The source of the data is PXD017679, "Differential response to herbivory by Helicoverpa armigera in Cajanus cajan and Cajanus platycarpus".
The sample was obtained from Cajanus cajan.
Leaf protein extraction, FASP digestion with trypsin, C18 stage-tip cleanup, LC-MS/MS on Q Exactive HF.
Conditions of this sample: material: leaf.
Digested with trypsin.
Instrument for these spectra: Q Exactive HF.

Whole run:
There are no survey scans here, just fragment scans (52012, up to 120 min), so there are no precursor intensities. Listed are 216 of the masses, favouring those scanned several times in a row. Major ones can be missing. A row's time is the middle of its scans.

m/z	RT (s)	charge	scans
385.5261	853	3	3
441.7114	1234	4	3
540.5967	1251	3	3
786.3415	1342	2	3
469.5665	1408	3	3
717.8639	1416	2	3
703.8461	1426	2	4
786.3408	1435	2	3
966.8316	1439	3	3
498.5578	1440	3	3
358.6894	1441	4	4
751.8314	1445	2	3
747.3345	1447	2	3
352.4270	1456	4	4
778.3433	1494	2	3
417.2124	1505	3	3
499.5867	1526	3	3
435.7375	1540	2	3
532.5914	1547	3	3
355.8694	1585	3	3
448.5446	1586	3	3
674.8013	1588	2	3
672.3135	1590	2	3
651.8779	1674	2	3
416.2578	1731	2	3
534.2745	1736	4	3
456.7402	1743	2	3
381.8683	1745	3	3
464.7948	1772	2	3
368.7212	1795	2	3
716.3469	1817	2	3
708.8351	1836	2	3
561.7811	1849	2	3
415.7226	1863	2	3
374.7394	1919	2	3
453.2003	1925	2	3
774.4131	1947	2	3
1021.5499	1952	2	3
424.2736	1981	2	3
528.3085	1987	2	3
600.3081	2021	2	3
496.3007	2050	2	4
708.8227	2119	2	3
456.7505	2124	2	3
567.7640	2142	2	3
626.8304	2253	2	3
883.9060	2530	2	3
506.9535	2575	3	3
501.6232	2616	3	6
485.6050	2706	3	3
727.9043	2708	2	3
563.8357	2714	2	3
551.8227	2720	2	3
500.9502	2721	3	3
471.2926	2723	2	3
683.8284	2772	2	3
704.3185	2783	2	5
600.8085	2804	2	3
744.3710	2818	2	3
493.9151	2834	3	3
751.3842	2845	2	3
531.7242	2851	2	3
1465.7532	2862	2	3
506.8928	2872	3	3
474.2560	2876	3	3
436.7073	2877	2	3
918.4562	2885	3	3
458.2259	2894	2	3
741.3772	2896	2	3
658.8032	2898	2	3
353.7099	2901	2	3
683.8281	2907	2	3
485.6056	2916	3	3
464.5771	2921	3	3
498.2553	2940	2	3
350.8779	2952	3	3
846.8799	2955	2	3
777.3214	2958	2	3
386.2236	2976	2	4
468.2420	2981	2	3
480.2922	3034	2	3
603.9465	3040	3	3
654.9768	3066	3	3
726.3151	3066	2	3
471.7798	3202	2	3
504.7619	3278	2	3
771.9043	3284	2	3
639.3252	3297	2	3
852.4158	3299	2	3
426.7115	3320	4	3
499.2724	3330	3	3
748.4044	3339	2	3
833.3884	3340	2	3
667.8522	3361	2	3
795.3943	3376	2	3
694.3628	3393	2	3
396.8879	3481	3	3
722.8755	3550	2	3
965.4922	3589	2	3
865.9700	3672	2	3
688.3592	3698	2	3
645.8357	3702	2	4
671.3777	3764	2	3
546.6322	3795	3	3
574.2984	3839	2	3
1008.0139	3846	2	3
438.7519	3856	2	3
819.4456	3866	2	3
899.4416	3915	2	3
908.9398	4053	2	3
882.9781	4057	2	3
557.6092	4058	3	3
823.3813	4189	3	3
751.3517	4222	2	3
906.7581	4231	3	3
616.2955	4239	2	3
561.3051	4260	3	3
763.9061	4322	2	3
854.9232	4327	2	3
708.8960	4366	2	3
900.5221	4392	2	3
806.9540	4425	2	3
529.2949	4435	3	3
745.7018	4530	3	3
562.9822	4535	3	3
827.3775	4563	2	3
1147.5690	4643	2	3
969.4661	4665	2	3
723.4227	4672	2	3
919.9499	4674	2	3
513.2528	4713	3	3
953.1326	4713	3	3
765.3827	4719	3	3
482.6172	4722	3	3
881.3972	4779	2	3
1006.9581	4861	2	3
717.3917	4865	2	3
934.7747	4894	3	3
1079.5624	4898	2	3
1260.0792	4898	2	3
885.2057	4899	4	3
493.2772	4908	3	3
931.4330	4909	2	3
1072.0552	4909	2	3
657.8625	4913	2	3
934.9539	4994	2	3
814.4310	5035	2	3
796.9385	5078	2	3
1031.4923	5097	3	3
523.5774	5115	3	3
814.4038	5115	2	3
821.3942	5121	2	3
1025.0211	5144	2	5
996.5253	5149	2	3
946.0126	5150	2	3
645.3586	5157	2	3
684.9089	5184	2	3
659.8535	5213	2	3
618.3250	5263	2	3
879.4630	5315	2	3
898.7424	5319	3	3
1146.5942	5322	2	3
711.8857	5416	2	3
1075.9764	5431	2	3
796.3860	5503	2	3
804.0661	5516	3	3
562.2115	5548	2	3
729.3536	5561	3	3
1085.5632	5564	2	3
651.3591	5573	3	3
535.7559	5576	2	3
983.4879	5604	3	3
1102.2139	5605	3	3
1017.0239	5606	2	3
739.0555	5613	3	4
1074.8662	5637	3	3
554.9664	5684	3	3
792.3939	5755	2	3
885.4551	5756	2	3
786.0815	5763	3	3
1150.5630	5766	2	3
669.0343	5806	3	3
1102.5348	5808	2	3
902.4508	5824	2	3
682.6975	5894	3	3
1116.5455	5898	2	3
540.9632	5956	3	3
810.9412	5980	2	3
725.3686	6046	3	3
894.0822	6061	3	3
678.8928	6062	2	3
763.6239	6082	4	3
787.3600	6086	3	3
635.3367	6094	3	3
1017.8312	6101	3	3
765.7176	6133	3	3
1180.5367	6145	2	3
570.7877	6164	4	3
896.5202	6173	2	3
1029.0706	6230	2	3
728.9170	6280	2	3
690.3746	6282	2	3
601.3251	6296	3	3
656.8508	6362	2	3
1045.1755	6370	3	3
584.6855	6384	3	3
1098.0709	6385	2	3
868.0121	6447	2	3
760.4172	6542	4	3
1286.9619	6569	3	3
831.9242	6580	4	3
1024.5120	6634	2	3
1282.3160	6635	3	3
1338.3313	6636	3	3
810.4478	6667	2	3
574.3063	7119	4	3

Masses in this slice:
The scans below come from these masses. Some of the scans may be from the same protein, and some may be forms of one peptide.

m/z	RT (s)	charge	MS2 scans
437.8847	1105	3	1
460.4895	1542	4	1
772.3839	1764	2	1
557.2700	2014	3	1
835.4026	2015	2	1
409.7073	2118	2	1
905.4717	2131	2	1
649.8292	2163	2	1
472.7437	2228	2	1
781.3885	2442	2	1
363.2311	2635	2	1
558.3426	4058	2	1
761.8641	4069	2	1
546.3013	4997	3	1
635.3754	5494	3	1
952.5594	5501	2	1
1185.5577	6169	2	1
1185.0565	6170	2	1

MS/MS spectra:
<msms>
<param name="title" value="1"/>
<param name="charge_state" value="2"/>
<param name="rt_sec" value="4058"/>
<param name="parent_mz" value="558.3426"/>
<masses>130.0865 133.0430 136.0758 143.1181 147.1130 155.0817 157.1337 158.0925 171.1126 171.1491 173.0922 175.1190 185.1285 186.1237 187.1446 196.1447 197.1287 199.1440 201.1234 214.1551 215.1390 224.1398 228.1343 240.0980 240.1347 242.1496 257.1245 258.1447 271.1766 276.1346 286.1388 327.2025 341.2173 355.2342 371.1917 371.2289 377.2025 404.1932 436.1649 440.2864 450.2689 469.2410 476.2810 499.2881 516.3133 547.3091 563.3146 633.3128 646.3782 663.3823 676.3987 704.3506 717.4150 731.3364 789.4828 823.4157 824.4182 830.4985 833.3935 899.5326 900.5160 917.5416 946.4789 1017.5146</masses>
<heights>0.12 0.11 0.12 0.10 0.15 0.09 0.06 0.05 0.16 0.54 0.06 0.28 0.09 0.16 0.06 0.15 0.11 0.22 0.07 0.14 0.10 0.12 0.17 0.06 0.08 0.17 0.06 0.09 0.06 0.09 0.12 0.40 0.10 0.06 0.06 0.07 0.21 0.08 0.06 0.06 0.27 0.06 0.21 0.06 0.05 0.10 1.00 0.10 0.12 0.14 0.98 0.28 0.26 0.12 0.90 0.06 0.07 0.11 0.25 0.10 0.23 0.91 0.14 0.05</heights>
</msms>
What each peak is:
* 175.1190 = y1 +R
* 476.2810 = y4 +STL
* 563.3146 = y5 +S
* 676.3987 = y6 +I
* 789.4828 = y7 +L
* 917.5416 = y8 +Q
* 199.1440 = b2 +VV
* 327.2025 = b3 +Q
* 440.2864 = b4 +L
* 158.0925 = y1-17
* 271.1766 = y2-17
* 899.5326 = y8-18
* 900.5160 = y8-17
* 450.2689 = y8-18^2
* 171.1491 = a2
* 187.1446 = internal TL-28
* 197.1287 = internal TL-18
* 201.1234 = internal IS
* 214.1551 = internal QL-28
* 215.1390 = internal TL
* 228.1343 = internal VQ
* 242.1496 = internal QL
* 341.2173 = internal VQL
* 355.2342 = internal QLI
Proposed peptides:
1. VVQLISSTLR - very strong, 99%
Protein: P-type Ca(2+) transporter (KK1_010053, A0A151TUX7)

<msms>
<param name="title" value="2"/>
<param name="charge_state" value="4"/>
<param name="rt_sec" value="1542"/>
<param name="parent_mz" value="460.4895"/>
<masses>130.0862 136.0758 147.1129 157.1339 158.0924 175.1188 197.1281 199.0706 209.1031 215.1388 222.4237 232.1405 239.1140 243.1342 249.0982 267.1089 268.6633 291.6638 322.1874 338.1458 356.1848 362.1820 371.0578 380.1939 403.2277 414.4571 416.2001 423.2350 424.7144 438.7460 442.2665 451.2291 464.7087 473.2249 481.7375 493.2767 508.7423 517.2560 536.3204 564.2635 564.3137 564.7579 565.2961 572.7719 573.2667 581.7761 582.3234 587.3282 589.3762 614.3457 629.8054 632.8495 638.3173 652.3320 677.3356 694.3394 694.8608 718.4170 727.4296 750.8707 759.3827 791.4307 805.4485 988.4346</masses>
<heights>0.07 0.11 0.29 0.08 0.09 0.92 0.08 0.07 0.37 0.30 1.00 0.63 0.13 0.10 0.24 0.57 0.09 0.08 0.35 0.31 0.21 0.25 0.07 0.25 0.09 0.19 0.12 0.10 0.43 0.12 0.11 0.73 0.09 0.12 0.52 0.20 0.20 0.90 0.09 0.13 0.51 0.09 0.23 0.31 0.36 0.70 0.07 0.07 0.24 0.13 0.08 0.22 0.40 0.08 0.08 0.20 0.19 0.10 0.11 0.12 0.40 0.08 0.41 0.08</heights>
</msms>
What each peak is: -
Proposed peptides: no peptide assigned

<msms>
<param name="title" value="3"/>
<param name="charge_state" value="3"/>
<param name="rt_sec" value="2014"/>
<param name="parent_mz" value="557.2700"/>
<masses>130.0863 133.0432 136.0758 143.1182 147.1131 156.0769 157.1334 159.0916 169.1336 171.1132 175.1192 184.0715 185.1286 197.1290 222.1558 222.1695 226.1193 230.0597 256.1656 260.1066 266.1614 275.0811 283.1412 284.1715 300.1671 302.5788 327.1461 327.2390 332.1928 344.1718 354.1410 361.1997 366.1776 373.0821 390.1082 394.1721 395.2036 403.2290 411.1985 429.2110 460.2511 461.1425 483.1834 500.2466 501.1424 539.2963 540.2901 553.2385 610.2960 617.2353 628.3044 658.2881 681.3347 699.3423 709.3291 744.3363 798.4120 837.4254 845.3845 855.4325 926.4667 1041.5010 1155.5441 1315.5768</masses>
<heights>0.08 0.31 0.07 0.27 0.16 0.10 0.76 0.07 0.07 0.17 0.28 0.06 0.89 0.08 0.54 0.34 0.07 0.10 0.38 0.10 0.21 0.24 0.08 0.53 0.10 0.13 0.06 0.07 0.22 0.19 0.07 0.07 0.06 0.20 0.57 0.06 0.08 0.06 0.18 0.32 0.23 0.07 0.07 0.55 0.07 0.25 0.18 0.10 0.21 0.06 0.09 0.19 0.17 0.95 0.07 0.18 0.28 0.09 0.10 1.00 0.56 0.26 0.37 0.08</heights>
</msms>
What each peak is:
* 147.1131 = y1 +K
* 284.1715 = y2 +H
* 500.2466 = y4 +SE
* 628.3044 = y5 +Q
* 699.3423 = y6 +A
* 798.4120 = y7 +V
* 855.4325 = y8 +G
* 926.4667 = y9 +A
* 1041.5010 = y10 +D
* 1155.5441 = y11 +N
* 1315.5768 = y12 +C(cam)
* 658.2881 = y12^2
* 185.1286 = b2 +IA
* 256.1656 = b3 +A
* 744.3363 = b7
* 130.0863 = y1-17
* 266.1614 = y2-18
* 395.2036 = y3-18
* 610.2960 = y5-18
* 681.3347 = y6-18
* 837.4254 = y8-18
* 157.1334 = a2
* 143.1182 = internal AV-28
* 171.1132 = internal AV
* 260.1066 = internal VC(cam)
* 275.0811 = internal C(cam)N
* 354.1410 = internal SEH
* 390.1082 = internal C(cam)ND
* 461.1425 = internal C(cam)NDA
* 133.0432 = immonium C(cam)
Proposed peptides:
1. IAAVC(cam)NDAGVAQSEHK - very strong, 99%
Protein: P-type Ca(2+) transporter (KK1_010053, A0A151TUX7)

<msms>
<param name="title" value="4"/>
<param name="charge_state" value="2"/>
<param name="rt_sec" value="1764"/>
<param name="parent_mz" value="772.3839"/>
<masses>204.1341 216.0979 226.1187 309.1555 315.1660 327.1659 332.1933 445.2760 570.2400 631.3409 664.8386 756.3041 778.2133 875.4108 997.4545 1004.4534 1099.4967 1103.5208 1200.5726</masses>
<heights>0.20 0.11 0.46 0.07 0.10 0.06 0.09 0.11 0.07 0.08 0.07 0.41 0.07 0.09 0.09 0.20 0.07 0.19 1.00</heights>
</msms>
What each peak is:
* 204.1341 = y2 +GK
* 332.1933 = y3 +Q
* 445.2760 = y4 +I
* 631.3409 = y6 +AD
* 875.4108 = y8 +ED
* 1004.4534 = y9 +E
* 1103.5208 = y10 +V
* 1200.5726 = y11 +P
* 664.8386 = y12^2 +K
* 216.0979 = b2 +TN
* 1099.4967 = b10
* 315.1660 = y3-17
* 327.1659 = b3-17
* 570.2400 = internal PVEED
Proposed peptides:
1. TNKPVEEDADIQGK - very strong, 99%
Protein: P-type Ca(2+) transporter (KK1_010053, A0A151TUX7)

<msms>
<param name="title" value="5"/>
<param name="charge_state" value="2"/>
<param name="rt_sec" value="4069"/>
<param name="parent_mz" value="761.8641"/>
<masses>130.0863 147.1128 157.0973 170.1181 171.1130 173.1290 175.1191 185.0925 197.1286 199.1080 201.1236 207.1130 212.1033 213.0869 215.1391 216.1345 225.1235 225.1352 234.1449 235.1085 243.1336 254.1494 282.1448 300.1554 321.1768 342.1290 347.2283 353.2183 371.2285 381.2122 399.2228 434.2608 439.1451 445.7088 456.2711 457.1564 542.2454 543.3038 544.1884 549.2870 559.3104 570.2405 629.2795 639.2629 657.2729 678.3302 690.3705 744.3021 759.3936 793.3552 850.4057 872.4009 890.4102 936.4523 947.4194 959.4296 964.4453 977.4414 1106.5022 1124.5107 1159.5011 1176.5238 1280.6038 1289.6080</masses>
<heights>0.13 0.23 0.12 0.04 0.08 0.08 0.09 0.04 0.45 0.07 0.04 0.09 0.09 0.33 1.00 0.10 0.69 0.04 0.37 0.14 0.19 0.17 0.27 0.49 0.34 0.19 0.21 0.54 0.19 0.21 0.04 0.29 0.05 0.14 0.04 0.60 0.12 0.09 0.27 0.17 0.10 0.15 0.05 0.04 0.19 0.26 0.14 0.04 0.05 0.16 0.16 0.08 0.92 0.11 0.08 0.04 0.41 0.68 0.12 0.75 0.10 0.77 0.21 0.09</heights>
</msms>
What each peak is:
* 147.1128 = y1 +K
* 234.1449 = y2 +S
* 321.1768 = y3 +S
* 434.2608 = y4 +I
* 549.2870 = y5 +D
* 678.3302 = y6 +E
* 793.3552 = y7 +D
* 890.4102 = y8 +P
* 445.7088 = y8^2
* 977.4414 = y9 +S
* 1124.5107 = y10 +F
* 1280.6038 = y12 +GV
* 243.1336 = b2 +EI
* 300.1554 = b3 +G
* 399.2228 = b4 +V
* 130.0863 = y1-17
* 216.1345 = y2-18
* 872.4009 = y8-18
* 959.4296 = y9-18
* 1106.5022 = y10-18
* 225.1235 = b2-18
* 282.1448 = b3-18
* 381.2122 = b4-18
* 215.1391 = a2
* 371.2285 = a4
* 157.0973 = internal GV
* 171.1130 = internal IG
* 173.1290 = internal IS-28
* 185.0925 = internal SP
* 201.1236 = internal IS
* 207.1130 = internal FS-28
* 213.0869 = internal PD
* 235.1085 = internal FS
* 342.1290 = internal PDE
* 457.1564 = internal PDED
* 570.2405 = internal PDEDI
* 657.2729 = internal PDEDIS
Proposed peptides:
1. EIGVFSPDEDISSK - very strong, 99%
Protein: P-type Ca(2+) transporter (KK1_010053, A0A151TUX7)

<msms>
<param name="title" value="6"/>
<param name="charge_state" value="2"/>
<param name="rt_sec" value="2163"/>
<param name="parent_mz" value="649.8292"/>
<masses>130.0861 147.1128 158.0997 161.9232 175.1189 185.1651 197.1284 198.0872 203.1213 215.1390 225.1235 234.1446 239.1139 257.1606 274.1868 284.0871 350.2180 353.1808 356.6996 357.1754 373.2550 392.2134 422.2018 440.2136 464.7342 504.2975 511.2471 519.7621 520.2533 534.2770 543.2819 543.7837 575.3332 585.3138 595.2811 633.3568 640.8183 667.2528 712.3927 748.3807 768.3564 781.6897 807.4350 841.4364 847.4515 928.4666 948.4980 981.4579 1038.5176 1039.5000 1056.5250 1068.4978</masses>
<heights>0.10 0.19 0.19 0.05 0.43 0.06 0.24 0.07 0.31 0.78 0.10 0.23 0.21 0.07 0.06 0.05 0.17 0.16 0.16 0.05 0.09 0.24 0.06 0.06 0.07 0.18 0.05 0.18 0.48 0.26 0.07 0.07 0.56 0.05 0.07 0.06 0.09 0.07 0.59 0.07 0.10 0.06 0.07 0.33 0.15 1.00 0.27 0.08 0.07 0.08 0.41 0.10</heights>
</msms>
What each peak is:
* 175.1189 = y1 +R
* 274.1868 = y2 +V
* 373.2550 = y3 +V
* 504.2975 = y4 +M
* 575.3332 = y5 +A
* 712.3927 = y6 +H
* 356.6996 = y6^2
* 841.4364 = y7 +E
* 928.4666 = y8 +S
* 464.7342 = y8^2
* 1056.5250 = y9 +Q
* 585.3138 = y10^2 +I
* 257.1606 = y2-17
* 1038.5176 = y9-18
* 1039.5000 = y9-17
* 519.7621 = y9-18^2
* 520.2533 = y9-17^2
* 225.1235 = b2-18
* 353.1808 = b3-18
* 440.2136 = b4-18
* 215.1390 = a2
* 640.8183 = precursor-18^2
Proposed peptides:
1. EIQSEHAMVVR - very strong, 99%
Protein: P-type Ca(2+) transporter (KK1_010053, A0A151TUX7)

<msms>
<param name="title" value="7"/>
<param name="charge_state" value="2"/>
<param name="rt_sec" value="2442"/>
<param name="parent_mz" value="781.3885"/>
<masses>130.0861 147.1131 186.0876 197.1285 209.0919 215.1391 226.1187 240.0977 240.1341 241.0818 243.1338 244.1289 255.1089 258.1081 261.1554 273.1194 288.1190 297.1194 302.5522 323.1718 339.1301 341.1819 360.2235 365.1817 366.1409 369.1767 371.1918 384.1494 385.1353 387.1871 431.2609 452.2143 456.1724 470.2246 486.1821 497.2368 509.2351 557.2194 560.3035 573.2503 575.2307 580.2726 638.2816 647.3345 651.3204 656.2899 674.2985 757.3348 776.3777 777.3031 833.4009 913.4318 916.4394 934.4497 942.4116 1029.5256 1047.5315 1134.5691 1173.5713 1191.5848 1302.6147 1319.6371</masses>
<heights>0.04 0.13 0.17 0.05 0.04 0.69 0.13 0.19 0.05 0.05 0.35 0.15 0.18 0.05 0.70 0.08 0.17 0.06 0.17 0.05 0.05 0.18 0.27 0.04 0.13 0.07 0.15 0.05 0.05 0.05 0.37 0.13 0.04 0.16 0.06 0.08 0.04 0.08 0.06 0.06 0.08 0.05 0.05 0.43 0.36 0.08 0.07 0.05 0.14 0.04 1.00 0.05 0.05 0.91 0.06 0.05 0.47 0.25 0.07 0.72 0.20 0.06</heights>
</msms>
What each peak is:
* 147.1131 = y1 +K
* 261.1554 = y2 +N
* 360.2235 = y3 +V
* 431.2609 = y4 +A
* 560.3035 = y5 +E
* 647.3345 = y6 +S
* 776.3777 = y7 +E
* 833.4009 = y8 +G
* 934.4497 = y9 +T
* 1047.5315 = y10 +L
* 1134.5691 = y11 +S
* 1191.5848 = y12 +G
* 1319.6371 = y13 +Q
* 243.1338 = b2 +LE
* 371.1918 = b3 +Q
* 130.0861 = y1-17
* 244.1289 = y2-17
* 916.4394 = y9-18
* 1029.5256 = y10-18
* 1173.5713 = y12-18
* 1302.6147 = y13-17
* 651.3204 = y13-18^2
* 497.2368 = b5-18
* 215.1391 = a2
* 186.0876 = internal QG
* 240.0977 = internal EQ-18
* 255.1089 = internal QGS-18
* 258.1081 = internal EQ
* 273.1194 = internal QGS
* 288.1190 = internal TGE
* 387.1871 = internal SEAV
Proposed peptides:
1. LEQGSLTGESEAVNK - very strong, 99%
Protein: P-type Ca(2+) transporter (KK1_010053, A0A151TUX7)

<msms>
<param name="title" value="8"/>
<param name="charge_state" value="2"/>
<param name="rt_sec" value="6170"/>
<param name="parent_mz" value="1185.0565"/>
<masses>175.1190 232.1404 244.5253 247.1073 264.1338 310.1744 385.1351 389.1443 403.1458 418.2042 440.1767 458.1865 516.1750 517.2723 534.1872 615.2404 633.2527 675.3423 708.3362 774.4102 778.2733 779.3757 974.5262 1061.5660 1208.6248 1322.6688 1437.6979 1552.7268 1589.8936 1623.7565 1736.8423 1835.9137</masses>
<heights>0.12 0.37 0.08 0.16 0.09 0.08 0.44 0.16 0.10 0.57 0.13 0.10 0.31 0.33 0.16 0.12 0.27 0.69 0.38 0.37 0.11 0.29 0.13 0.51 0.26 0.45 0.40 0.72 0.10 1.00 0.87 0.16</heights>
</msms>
What each peak is:
* 175.1190 = y1 +R
* 232.1404 = y2 +G
* 418.2042 = y4 +GE
* 517.2723 = y5 +V
* 675.3423 = y7 +SA
* 774.4102 = y8 +V
* 974.5262 = y10 +SI
* 1061.5660 = y11 +S
* 1208.6248 = y12 +F
* 1322.6688 = y13 +N
* 1437.6979 = y14 +D
* 1552.7268 = y15 +D
* 1623.7565 = y16 +A
* 1736.8423 = y17 +L
* 1835.9137 = y18 +V
* 403.1458 = b4
* 534.1872 = b5 +M
* 633.2527 = b6 +V
* 385.1351 = b4-18
* 516.1750 = b5-18
* 615.2404 = b6-18
Proposed peptides:
1. EASDMVLADDNFSSIVSAVGEGR - strong, 90%
Protein: P-type Ca(2+) transporter (KK1_010053, A0A151TUX7)

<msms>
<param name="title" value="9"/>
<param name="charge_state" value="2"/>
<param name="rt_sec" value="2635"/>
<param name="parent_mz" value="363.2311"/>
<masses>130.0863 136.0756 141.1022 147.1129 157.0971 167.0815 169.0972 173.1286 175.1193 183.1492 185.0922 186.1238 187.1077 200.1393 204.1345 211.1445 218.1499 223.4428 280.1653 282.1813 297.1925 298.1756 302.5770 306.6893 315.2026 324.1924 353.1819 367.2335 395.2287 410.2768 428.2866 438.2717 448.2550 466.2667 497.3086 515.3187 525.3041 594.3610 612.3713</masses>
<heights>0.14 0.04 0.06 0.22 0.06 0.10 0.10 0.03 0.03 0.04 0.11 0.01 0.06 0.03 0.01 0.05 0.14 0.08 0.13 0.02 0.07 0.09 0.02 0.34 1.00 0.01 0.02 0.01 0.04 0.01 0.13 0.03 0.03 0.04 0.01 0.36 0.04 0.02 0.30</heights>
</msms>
What each peak is:
* 147.1129 = y1 +K
* 218.1499 = y2 +A
* 315.2026 = y3 +P
* 428.2866 = y4 +L
* 515.3187 = y5 +S
* 612.3713 = y6 +P
* 306.6893 = y6^2
* 211.1445 = b2 +IP
* 298.1756 = b3 +S
* 130.0863 = y1-17
* 200.1393 = y2-18
* 297.1925 = y3-18
* 410.2768 = y4-18
* 497.3086 = y5-18
* 594.3610 = y6-18
* 280.1653 = b3-18
* 183.1492 = a2
* 141.1022 = internal PA-28
* 157.0971 = internal PS-28
* 167.0815 = internal PS-18
* 169.0972 = internal PA
* 185.0922 = internal PS
* 282.1813 = internal LPA
* 395.2287 = internal PSLP
* 466.2667 = internal PSLPA
Proposed peptides:
1. IPSLPAK - very strong, 99%
Protein: P-type Ca(2+) transporter (KK1_010053, A0A151TUX7)

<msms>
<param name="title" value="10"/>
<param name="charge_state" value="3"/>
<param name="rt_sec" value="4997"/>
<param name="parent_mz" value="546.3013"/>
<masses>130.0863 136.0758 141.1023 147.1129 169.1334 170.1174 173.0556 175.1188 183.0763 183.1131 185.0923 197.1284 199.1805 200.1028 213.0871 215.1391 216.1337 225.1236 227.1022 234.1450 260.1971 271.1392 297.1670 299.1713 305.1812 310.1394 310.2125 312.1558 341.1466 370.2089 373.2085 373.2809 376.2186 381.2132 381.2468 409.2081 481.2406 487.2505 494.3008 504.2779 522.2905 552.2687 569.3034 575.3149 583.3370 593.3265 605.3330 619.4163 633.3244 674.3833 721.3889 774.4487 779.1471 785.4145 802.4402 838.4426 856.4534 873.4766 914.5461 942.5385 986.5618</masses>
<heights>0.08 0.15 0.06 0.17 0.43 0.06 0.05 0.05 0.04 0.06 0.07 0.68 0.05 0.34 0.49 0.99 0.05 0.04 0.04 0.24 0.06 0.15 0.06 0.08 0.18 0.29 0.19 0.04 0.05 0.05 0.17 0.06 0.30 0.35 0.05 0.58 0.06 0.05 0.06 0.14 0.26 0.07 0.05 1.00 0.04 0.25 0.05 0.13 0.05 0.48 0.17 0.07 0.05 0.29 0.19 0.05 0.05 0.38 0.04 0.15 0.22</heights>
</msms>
What each peak is: -
Proposed peptides: unidentified

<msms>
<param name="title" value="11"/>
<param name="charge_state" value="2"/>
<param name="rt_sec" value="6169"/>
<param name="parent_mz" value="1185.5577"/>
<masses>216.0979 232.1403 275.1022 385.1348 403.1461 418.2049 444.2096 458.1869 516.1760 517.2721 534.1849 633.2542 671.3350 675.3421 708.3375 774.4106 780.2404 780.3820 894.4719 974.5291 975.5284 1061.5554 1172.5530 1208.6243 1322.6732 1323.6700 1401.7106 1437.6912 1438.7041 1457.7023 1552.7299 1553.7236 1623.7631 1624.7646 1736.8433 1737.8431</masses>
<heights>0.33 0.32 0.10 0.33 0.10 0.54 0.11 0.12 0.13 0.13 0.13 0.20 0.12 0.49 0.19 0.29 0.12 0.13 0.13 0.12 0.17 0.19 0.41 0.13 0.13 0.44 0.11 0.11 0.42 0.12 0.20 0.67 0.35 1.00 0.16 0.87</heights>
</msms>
What each peak is:
* 232.1403 = y2 +GR
* 418.2049 = y4 +GE
* 517.2721 = y5 +V
* 675.3421 = y7 +SA
* 774.4106 = y8 +V
* 974.5291 = y10 +SI
* 1061.5554 = y11 +S
* 1208.6243 = y12 +F
* 1322.6732 = y13 +N
* 1437.6912 = y14 +D
* 1552.7299 = y15 +D
* 1623.7631 = y16 +A
* 1736.8433 = y17 +L
* 403.1461 = b4
* 534.1849 = b5 +M
* 633.2542 = b6 +V
* 385.1348 = b4-18
* 516.1760 = b5-18
* 975.5284 = y10 isotope
* 1323.6700 = y13 isotope
* 1438.7041 = y14 isotope
* 1553.7236 = y15 isotope
* 1624.7646 = y16 isotope
* 1737.8431 = y17 isotope
Proposed peptides:
1. EASDMVLADDNFSSIVSAVGEGR isolated at M+1 - strong, 90%
Protein: P-type Ca(2+) transporter (KK1_010053, A0A151TUX7)

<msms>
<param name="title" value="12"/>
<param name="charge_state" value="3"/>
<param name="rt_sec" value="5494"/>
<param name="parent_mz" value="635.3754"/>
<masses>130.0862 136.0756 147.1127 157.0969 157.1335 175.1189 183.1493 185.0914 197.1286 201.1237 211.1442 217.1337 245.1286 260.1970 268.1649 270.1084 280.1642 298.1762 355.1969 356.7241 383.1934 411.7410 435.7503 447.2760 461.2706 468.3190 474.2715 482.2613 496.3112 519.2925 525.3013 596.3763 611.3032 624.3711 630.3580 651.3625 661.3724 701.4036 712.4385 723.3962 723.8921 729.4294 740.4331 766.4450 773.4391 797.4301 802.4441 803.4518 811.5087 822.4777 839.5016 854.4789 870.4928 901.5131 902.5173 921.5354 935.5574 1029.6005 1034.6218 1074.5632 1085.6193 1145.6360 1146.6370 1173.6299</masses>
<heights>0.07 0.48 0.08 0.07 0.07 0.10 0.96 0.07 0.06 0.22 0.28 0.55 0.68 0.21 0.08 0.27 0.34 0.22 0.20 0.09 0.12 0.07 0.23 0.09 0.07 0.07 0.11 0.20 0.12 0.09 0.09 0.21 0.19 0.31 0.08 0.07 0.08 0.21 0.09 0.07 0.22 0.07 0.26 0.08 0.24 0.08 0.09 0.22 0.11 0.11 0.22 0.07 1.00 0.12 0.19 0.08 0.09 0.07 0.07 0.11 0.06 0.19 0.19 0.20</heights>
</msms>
Compared with scan 9, the neutral mass is about 1178.66 Da heavier. Recurring here: scan 9's b2, b3 and y1.
What each peak is:
* 147.1127 = y1 +K
* 260.1970 = y2 +L
* 773.4391 = y7
* 870.4928 = y8 +P
* 435.7503 = y8^2
* 211.1442 = b2 +IP
* 298.1762 = b3 +S
* 822.4777 = b8
* 411.7410 = b8^2
* 935.5574 = b9 +L
* 1034.6218 = b10 +V
* 130.0862 = y1-17
* 280.1642 = b3-18
* 183.1493 = a2
* 270.1084 = internal PGD
* 383.1934 = internal PGDI
* 482.2613 = internal PGDIV
* 525.3013 = internal PAKDL
* 611.3032 = internal PGDIVE
* 624.3711 = internal PAKDLV
Proposed peptides:
1. IPSLPAKDLVPGDIVELK - strong, 90%
Protein: P-type Ca(2+) transporter (KK1_010053, A0A151TUX7)

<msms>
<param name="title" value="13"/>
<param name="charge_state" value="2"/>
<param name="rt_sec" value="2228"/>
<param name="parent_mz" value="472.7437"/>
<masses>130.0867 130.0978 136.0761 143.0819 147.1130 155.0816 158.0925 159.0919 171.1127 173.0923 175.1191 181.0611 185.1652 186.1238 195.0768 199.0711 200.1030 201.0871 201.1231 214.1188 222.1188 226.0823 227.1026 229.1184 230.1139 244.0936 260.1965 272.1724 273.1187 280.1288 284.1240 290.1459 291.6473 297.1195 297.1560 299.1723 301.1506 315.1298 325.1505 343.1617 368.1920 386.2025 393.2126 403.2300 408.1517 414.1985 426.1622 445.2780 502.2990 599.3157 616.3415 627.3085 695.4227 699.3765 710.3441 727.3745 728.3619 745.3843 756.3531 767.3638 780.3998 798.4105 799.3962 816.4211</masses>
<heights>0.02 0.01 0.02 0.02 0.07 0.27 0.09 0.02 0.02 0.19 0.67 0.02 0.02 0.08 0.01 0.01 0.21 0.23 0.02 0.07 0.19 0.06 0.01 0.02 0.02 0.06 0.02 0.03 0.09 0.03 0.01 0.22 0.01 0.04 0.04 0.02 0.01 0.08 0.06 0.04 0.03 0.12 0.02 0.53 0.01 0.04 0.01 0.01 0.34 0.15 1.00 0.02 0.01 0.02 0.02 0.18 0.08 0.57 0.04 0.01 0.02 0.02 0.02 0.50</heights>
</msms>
What each peak is:
* 175.1191 = y1 +R
* 290.1459 = y2 +D
* 403.2300 = y3 +L
* 502.2990 = y4 +V
* 616.3415 = y5 +N
* 745.3843 = y6 +E
* 816.4211 = y7 +A
* 200.1030 = b3 +GAA
* 158.0925 = y1-17
* 273.1187 = y2-17
* 386.2025 = y3-17
* 599.3157 = y5-17
* 727.3745 = y6-18
* 728.3619 = y6-17
* 798.4105 = y7-18
* 799.3962 = y7-17
* 426.1622 = b5-17
* 143.0819 = internal AA
* 173.0923 = internal AE-28
* 186.1238 = internal NV-28
* 201.0871 = internal AE
* 201.1231 = internal LD-28
* 214.1188 = internal NV
* 226.0823 = internal EN-18
* 229.1184 = internal LD
* 244.0936 = internal EN
* 297.1195 = internal AEN-18
* 315.1298 = internal AEN
* 325.1505 = internal ENV-18
* 343.1617 = internal ENV
* 414.1985 = internal AENV
Proposed peptides:
1. GAAENVLDR - very strong, 99%
Protein: P-type Ca(2+) transporter (KK1_010053, A0A151TUX7)

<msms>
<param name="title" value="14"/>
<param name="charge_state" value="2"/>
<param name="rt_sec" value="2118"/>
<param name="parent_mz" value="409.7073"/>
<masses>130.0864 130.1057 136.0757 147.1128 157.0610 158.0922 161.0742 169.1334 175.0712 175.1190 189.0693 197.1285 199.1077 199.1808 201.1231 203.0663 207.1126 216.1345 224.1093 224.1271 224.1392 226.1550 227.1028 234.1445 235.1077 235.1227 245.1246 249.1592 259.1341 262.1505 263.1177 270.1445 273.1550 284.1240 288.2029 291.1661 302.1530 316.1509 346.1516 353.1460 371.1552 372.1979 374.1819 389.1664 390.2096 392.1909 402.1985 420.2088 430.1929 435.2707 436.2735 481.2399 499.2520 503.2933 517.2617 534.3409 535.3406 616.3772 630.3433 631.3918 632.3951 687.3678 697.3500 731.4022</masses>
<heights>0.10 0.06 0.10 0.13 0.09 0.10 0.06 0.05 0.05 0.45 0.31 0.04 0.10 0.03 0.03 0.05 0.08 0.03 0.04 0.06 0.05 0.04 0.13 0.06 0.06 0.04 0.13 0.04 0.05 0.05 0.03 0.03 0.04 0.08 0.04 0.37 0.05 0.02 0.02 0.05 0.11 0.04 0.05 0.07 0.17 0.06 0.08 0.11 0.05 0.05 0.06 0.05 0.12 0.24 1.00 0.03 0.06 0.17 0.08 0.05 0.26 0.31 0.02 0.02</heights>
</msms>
What each peak is:
* 147.1128 = y1 +K
* 234.1445 = y2 +S
* 291.1661 = y3 +G
* 420.2088 = y4 +E
* 517.2617 = y5 +P
* 259.1341 = y5^2
* 630.3433 = y6 +L
* 687.3678 = y7 +G
* 189.0693 = b2 +MG
* 302.1530 = b3 +L
* 130.0864 = y1-17
* 216.1345 = y2-18
* 273.1550 = y3-18
* 402.1985 = y4-18
* 499.2520 = y5-18
* 161.0742 = a2
* 199.1077 = internal PE-28
* 227.1028 = internal PE
* 284.1240 = internal PEG
* 371.1552 = internal PEGS
Proposed peptides:
1. MGLPEGSK - very strong, 99%
Protein: P-type Ca(2+) transporter (KK1_010053, A0A151TUX7)

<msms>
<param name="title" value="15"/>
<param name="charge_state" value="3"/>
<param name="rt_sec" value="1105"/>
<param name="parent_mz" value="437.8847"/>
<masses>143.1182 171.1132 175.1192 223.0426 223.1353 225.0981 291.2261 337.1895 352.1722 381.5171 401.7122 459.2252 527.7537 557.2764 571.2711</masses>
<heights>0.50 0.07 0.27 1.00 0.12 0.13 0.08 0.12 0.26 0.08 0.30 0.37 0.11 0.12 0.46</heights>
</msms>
What each peak is: -
Proposed peptides: no reliable match

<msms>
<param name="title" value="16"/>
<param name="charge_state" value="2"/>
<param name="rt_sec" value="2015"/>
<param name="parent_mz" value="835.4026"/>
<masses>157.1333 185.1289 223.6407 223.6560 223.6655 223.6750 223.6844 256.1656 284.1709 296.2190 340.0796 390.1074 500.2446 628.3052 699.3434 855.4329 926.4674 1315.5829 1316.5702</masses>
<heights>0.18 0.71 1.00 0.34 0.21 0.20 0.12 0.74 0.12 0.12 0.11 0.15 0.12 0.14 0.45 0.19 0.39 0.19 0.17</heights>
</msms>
The same neutral mass as scan 3, at another charge and at about the same time. The peaks in common include scan 3's b3, y2, y4, y5, y6, y8, y9 and y12.
What each peak is:
* 284.1709 = y2 +HK
* 500.2446 = y4 +SE
* 628.3052 = y5 +Q
* 699.3434 = y6 +A
* 855.4329 = y8 +GV
* 926.4674 = y9 +A
* 1315.5829 = y12 +C(cam)ND
* 185.1289 = b2 +IA
* 256.1656 = b3 +A
* 157.1333 = a2
* 390.1074 = internal C(cam)ND
Proposed peptides:
1. IAAVC(cam)NDAGVAQSEHK - very strong, 99%
Protein: P-type Ca(2+) transporter (KK1_010053, A0A151TUX7)

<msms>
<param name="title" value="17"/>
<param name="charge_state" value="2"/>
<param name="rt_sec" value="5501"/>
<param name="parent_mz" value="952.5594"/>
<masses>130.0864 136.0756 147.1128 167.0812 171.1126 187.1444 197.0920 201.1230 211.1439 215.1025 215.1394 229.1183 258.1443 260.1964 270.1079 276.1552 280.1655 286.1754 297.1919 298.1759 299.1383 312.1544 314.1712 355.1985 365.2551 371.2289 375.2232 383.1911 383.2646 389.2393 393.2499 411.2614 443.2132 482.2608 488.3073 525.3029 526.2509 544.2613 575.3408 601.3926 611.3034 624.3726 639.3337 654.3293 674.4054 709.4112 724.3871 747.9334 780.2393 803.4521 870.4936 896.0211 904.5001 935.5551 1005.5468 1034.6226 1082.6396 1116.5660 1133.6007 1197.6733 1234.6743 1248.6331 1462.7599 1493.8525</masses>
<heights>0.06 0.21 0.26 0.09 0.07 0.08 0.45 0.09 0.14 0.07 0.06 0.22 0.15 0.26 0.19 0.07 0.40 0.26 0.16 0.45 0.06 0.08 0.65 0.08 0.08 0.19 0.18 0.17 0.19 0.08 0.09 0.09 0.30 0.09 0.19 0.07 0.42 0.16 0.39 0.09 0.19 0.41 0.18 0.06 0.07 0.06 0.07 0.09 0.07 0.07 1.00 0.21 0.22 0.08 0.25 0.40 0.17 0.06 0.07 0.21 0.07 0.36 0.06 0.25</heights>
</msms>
Same neutral mass as scan 12, at another charge and at about the same time. Shared peaks include that scan's b2, b3, b9, b10, y1, y2 and y8.
What each peak is:
* 147.1128 = y1 +K
* 260.1964 = y2 +L
* 389.2393 = y3 +E
* 488.3073 = y4 +V
* 601.3926 = y5 +I
* 870.4936 = y8 +PGD
* 1082.6396 = y10 +LV
* 1197.6733 = y11 +D
* 1493.8525 = y14 +PAK
* 896.0211 = y17^2 +PSL
* 211.1439 = b2 +IP
* 298.1759 = b3 +S
* 411.2614 = b4 +L
* 935.5551 = b9
* 1034.6226 = b10 +V
* 130.0864 = y1-17
* 371.2289 = y3-18
* 280.1655 = b3-18
* 393.2499 = b4-18
* 383.2646 = a4
* 270.1079 = internal PGD
* 297.1919 = internal PAK
* 383.1911 = internal PGDI
* 482.2608 = internal PGDIV
* 525.3029 = internal PAKDL
* 611.3034 = internal PGDIVE
* 624.3726 = internal PAKDLV
Proposed peptides:
1. IPSLPAKDLVPGDIVELK - very strong, 99%
Protein: P-type Ca(2+) transporter (KK1_010053, A0A151TUX7)

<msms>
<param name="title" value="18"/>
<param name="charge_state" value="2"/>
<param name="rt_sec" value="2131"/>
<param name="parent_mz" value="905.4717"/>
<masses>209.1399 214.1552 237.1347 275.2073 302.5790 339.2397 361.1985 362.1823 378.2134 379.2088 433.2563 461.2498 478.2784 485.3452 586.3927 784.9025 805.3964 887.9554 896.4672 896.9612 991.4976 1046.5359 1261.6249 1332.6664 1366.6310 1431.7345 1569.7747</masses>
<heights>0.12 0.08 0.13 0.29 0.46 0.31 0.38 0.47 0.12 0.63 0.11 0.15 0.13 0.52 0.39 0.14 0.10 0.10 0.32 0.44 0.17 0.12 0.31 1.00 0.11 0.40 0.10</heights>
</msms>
What each peak is:
* 275.2073 = y2 +KK
* 485.3452 = y4 +PL
* 586.3927 = y5 +T
* 1046.5359 = y9
* 1261.6249 = y11 +SQ
* 1332.6664 = y12 +A
* 1431.7345 = y13 +V
* 784.9025 = y14^2 +H
* 379.2088 = b3 +QIH
* 478.2784 = b4 +V
* 361.1985 = b3-18
* 362.1823 = b3-17
* 461.2498 = b4-17
* 214.1552 = a2
* 896.4672 = precursor-18^2
* 896.9612 = precursor-17^2
* 209.1399 = internal HV-28
* 237.1347 = internal HV
* 339.2397 = internal PLK
Proposed peptides:
1. QIHVASQSEEDTPLKK - very strong, 99%
Protein: P-type Ca(2+) transporter (KK1_010053, A0A151TUX7)

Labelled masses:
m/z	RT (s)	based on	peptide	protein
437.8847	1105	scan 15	unassigned	-
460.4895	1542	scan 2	unassigned	-
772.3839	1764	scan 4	TNKPVEEDADIQGK	P-type Ca(2+) transporter (A0A151TUX7)
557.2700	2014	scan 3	IAAVC(cam)NDAGVAQSEHK	P-type Ca(2+) transporter (A0A151TUX7)
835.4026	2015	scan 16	IAAVC(cam)NDAGVAQSEHK	P-type Ca(2+) transporter (A0A151TUX7)
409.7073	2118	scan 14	MGLPEGSK	P-type Ca(2+) transporter (A0A151TUX7)
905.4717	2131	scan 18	QIHVASQSEEDTPLKK	P-type Ca(2+) transporter (A0A151TUX7)
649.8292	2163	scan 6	EIQSEHAMVVR	P-type Ca(2+) transporter (A0A151TUX7)
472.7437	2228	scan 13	GAAENVLDR	P-type Ca(2+) transporter (A0A151TUX7)
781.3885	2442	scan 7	LEQGSLTGESEAVNK	P-type Ca(2+) transporter (A0A151TUX7)
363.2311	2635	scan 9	IPSLPAK	P-type Ca(2+) transporter (A0A151TUX7)
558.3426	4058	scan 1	VVQLISSTLR	P-type Ca(2+) transporter (A0A151TUX7)
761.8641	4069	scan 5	EIGVFSPDEDISSK	P-type Ca(2+) transporter (A0A151TUX7)
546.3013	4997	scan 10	unassigned	-
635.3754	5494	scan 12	IPSLPAKDLVPGDIVELK	P-type Ca(2+) transporter (A0A151TUX7)
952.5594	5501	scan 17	IPSLPAKDLVPGDIVELK	P-type Ca(2+) transporter (A0A151TUX7)
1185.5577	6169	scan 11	EASDMVLADDNFSSIVSAVGEGR isolated at M+1	P-type Ca(2+) transporter (A0A151TUX7)
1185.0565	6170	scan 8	EASDMVLADDNFSSIVSAVGEGR	P-type Ca(2+) transporter (A0A151TUX7)

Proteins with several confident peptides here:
- Scans 1, 3, 4, 5, 6, 7, 8, 9, 11, 12, 13, 14, 16, 17 and 18: 12 peptides of P-type Ca(2+) transporter (KK1_010053, A0A151TUX7). These scans cover residues 146-156, 161-178, 189-227, 261-276, 443-458, 477-484, 535-543, 666-679 and 758-780 of its 1056 residues.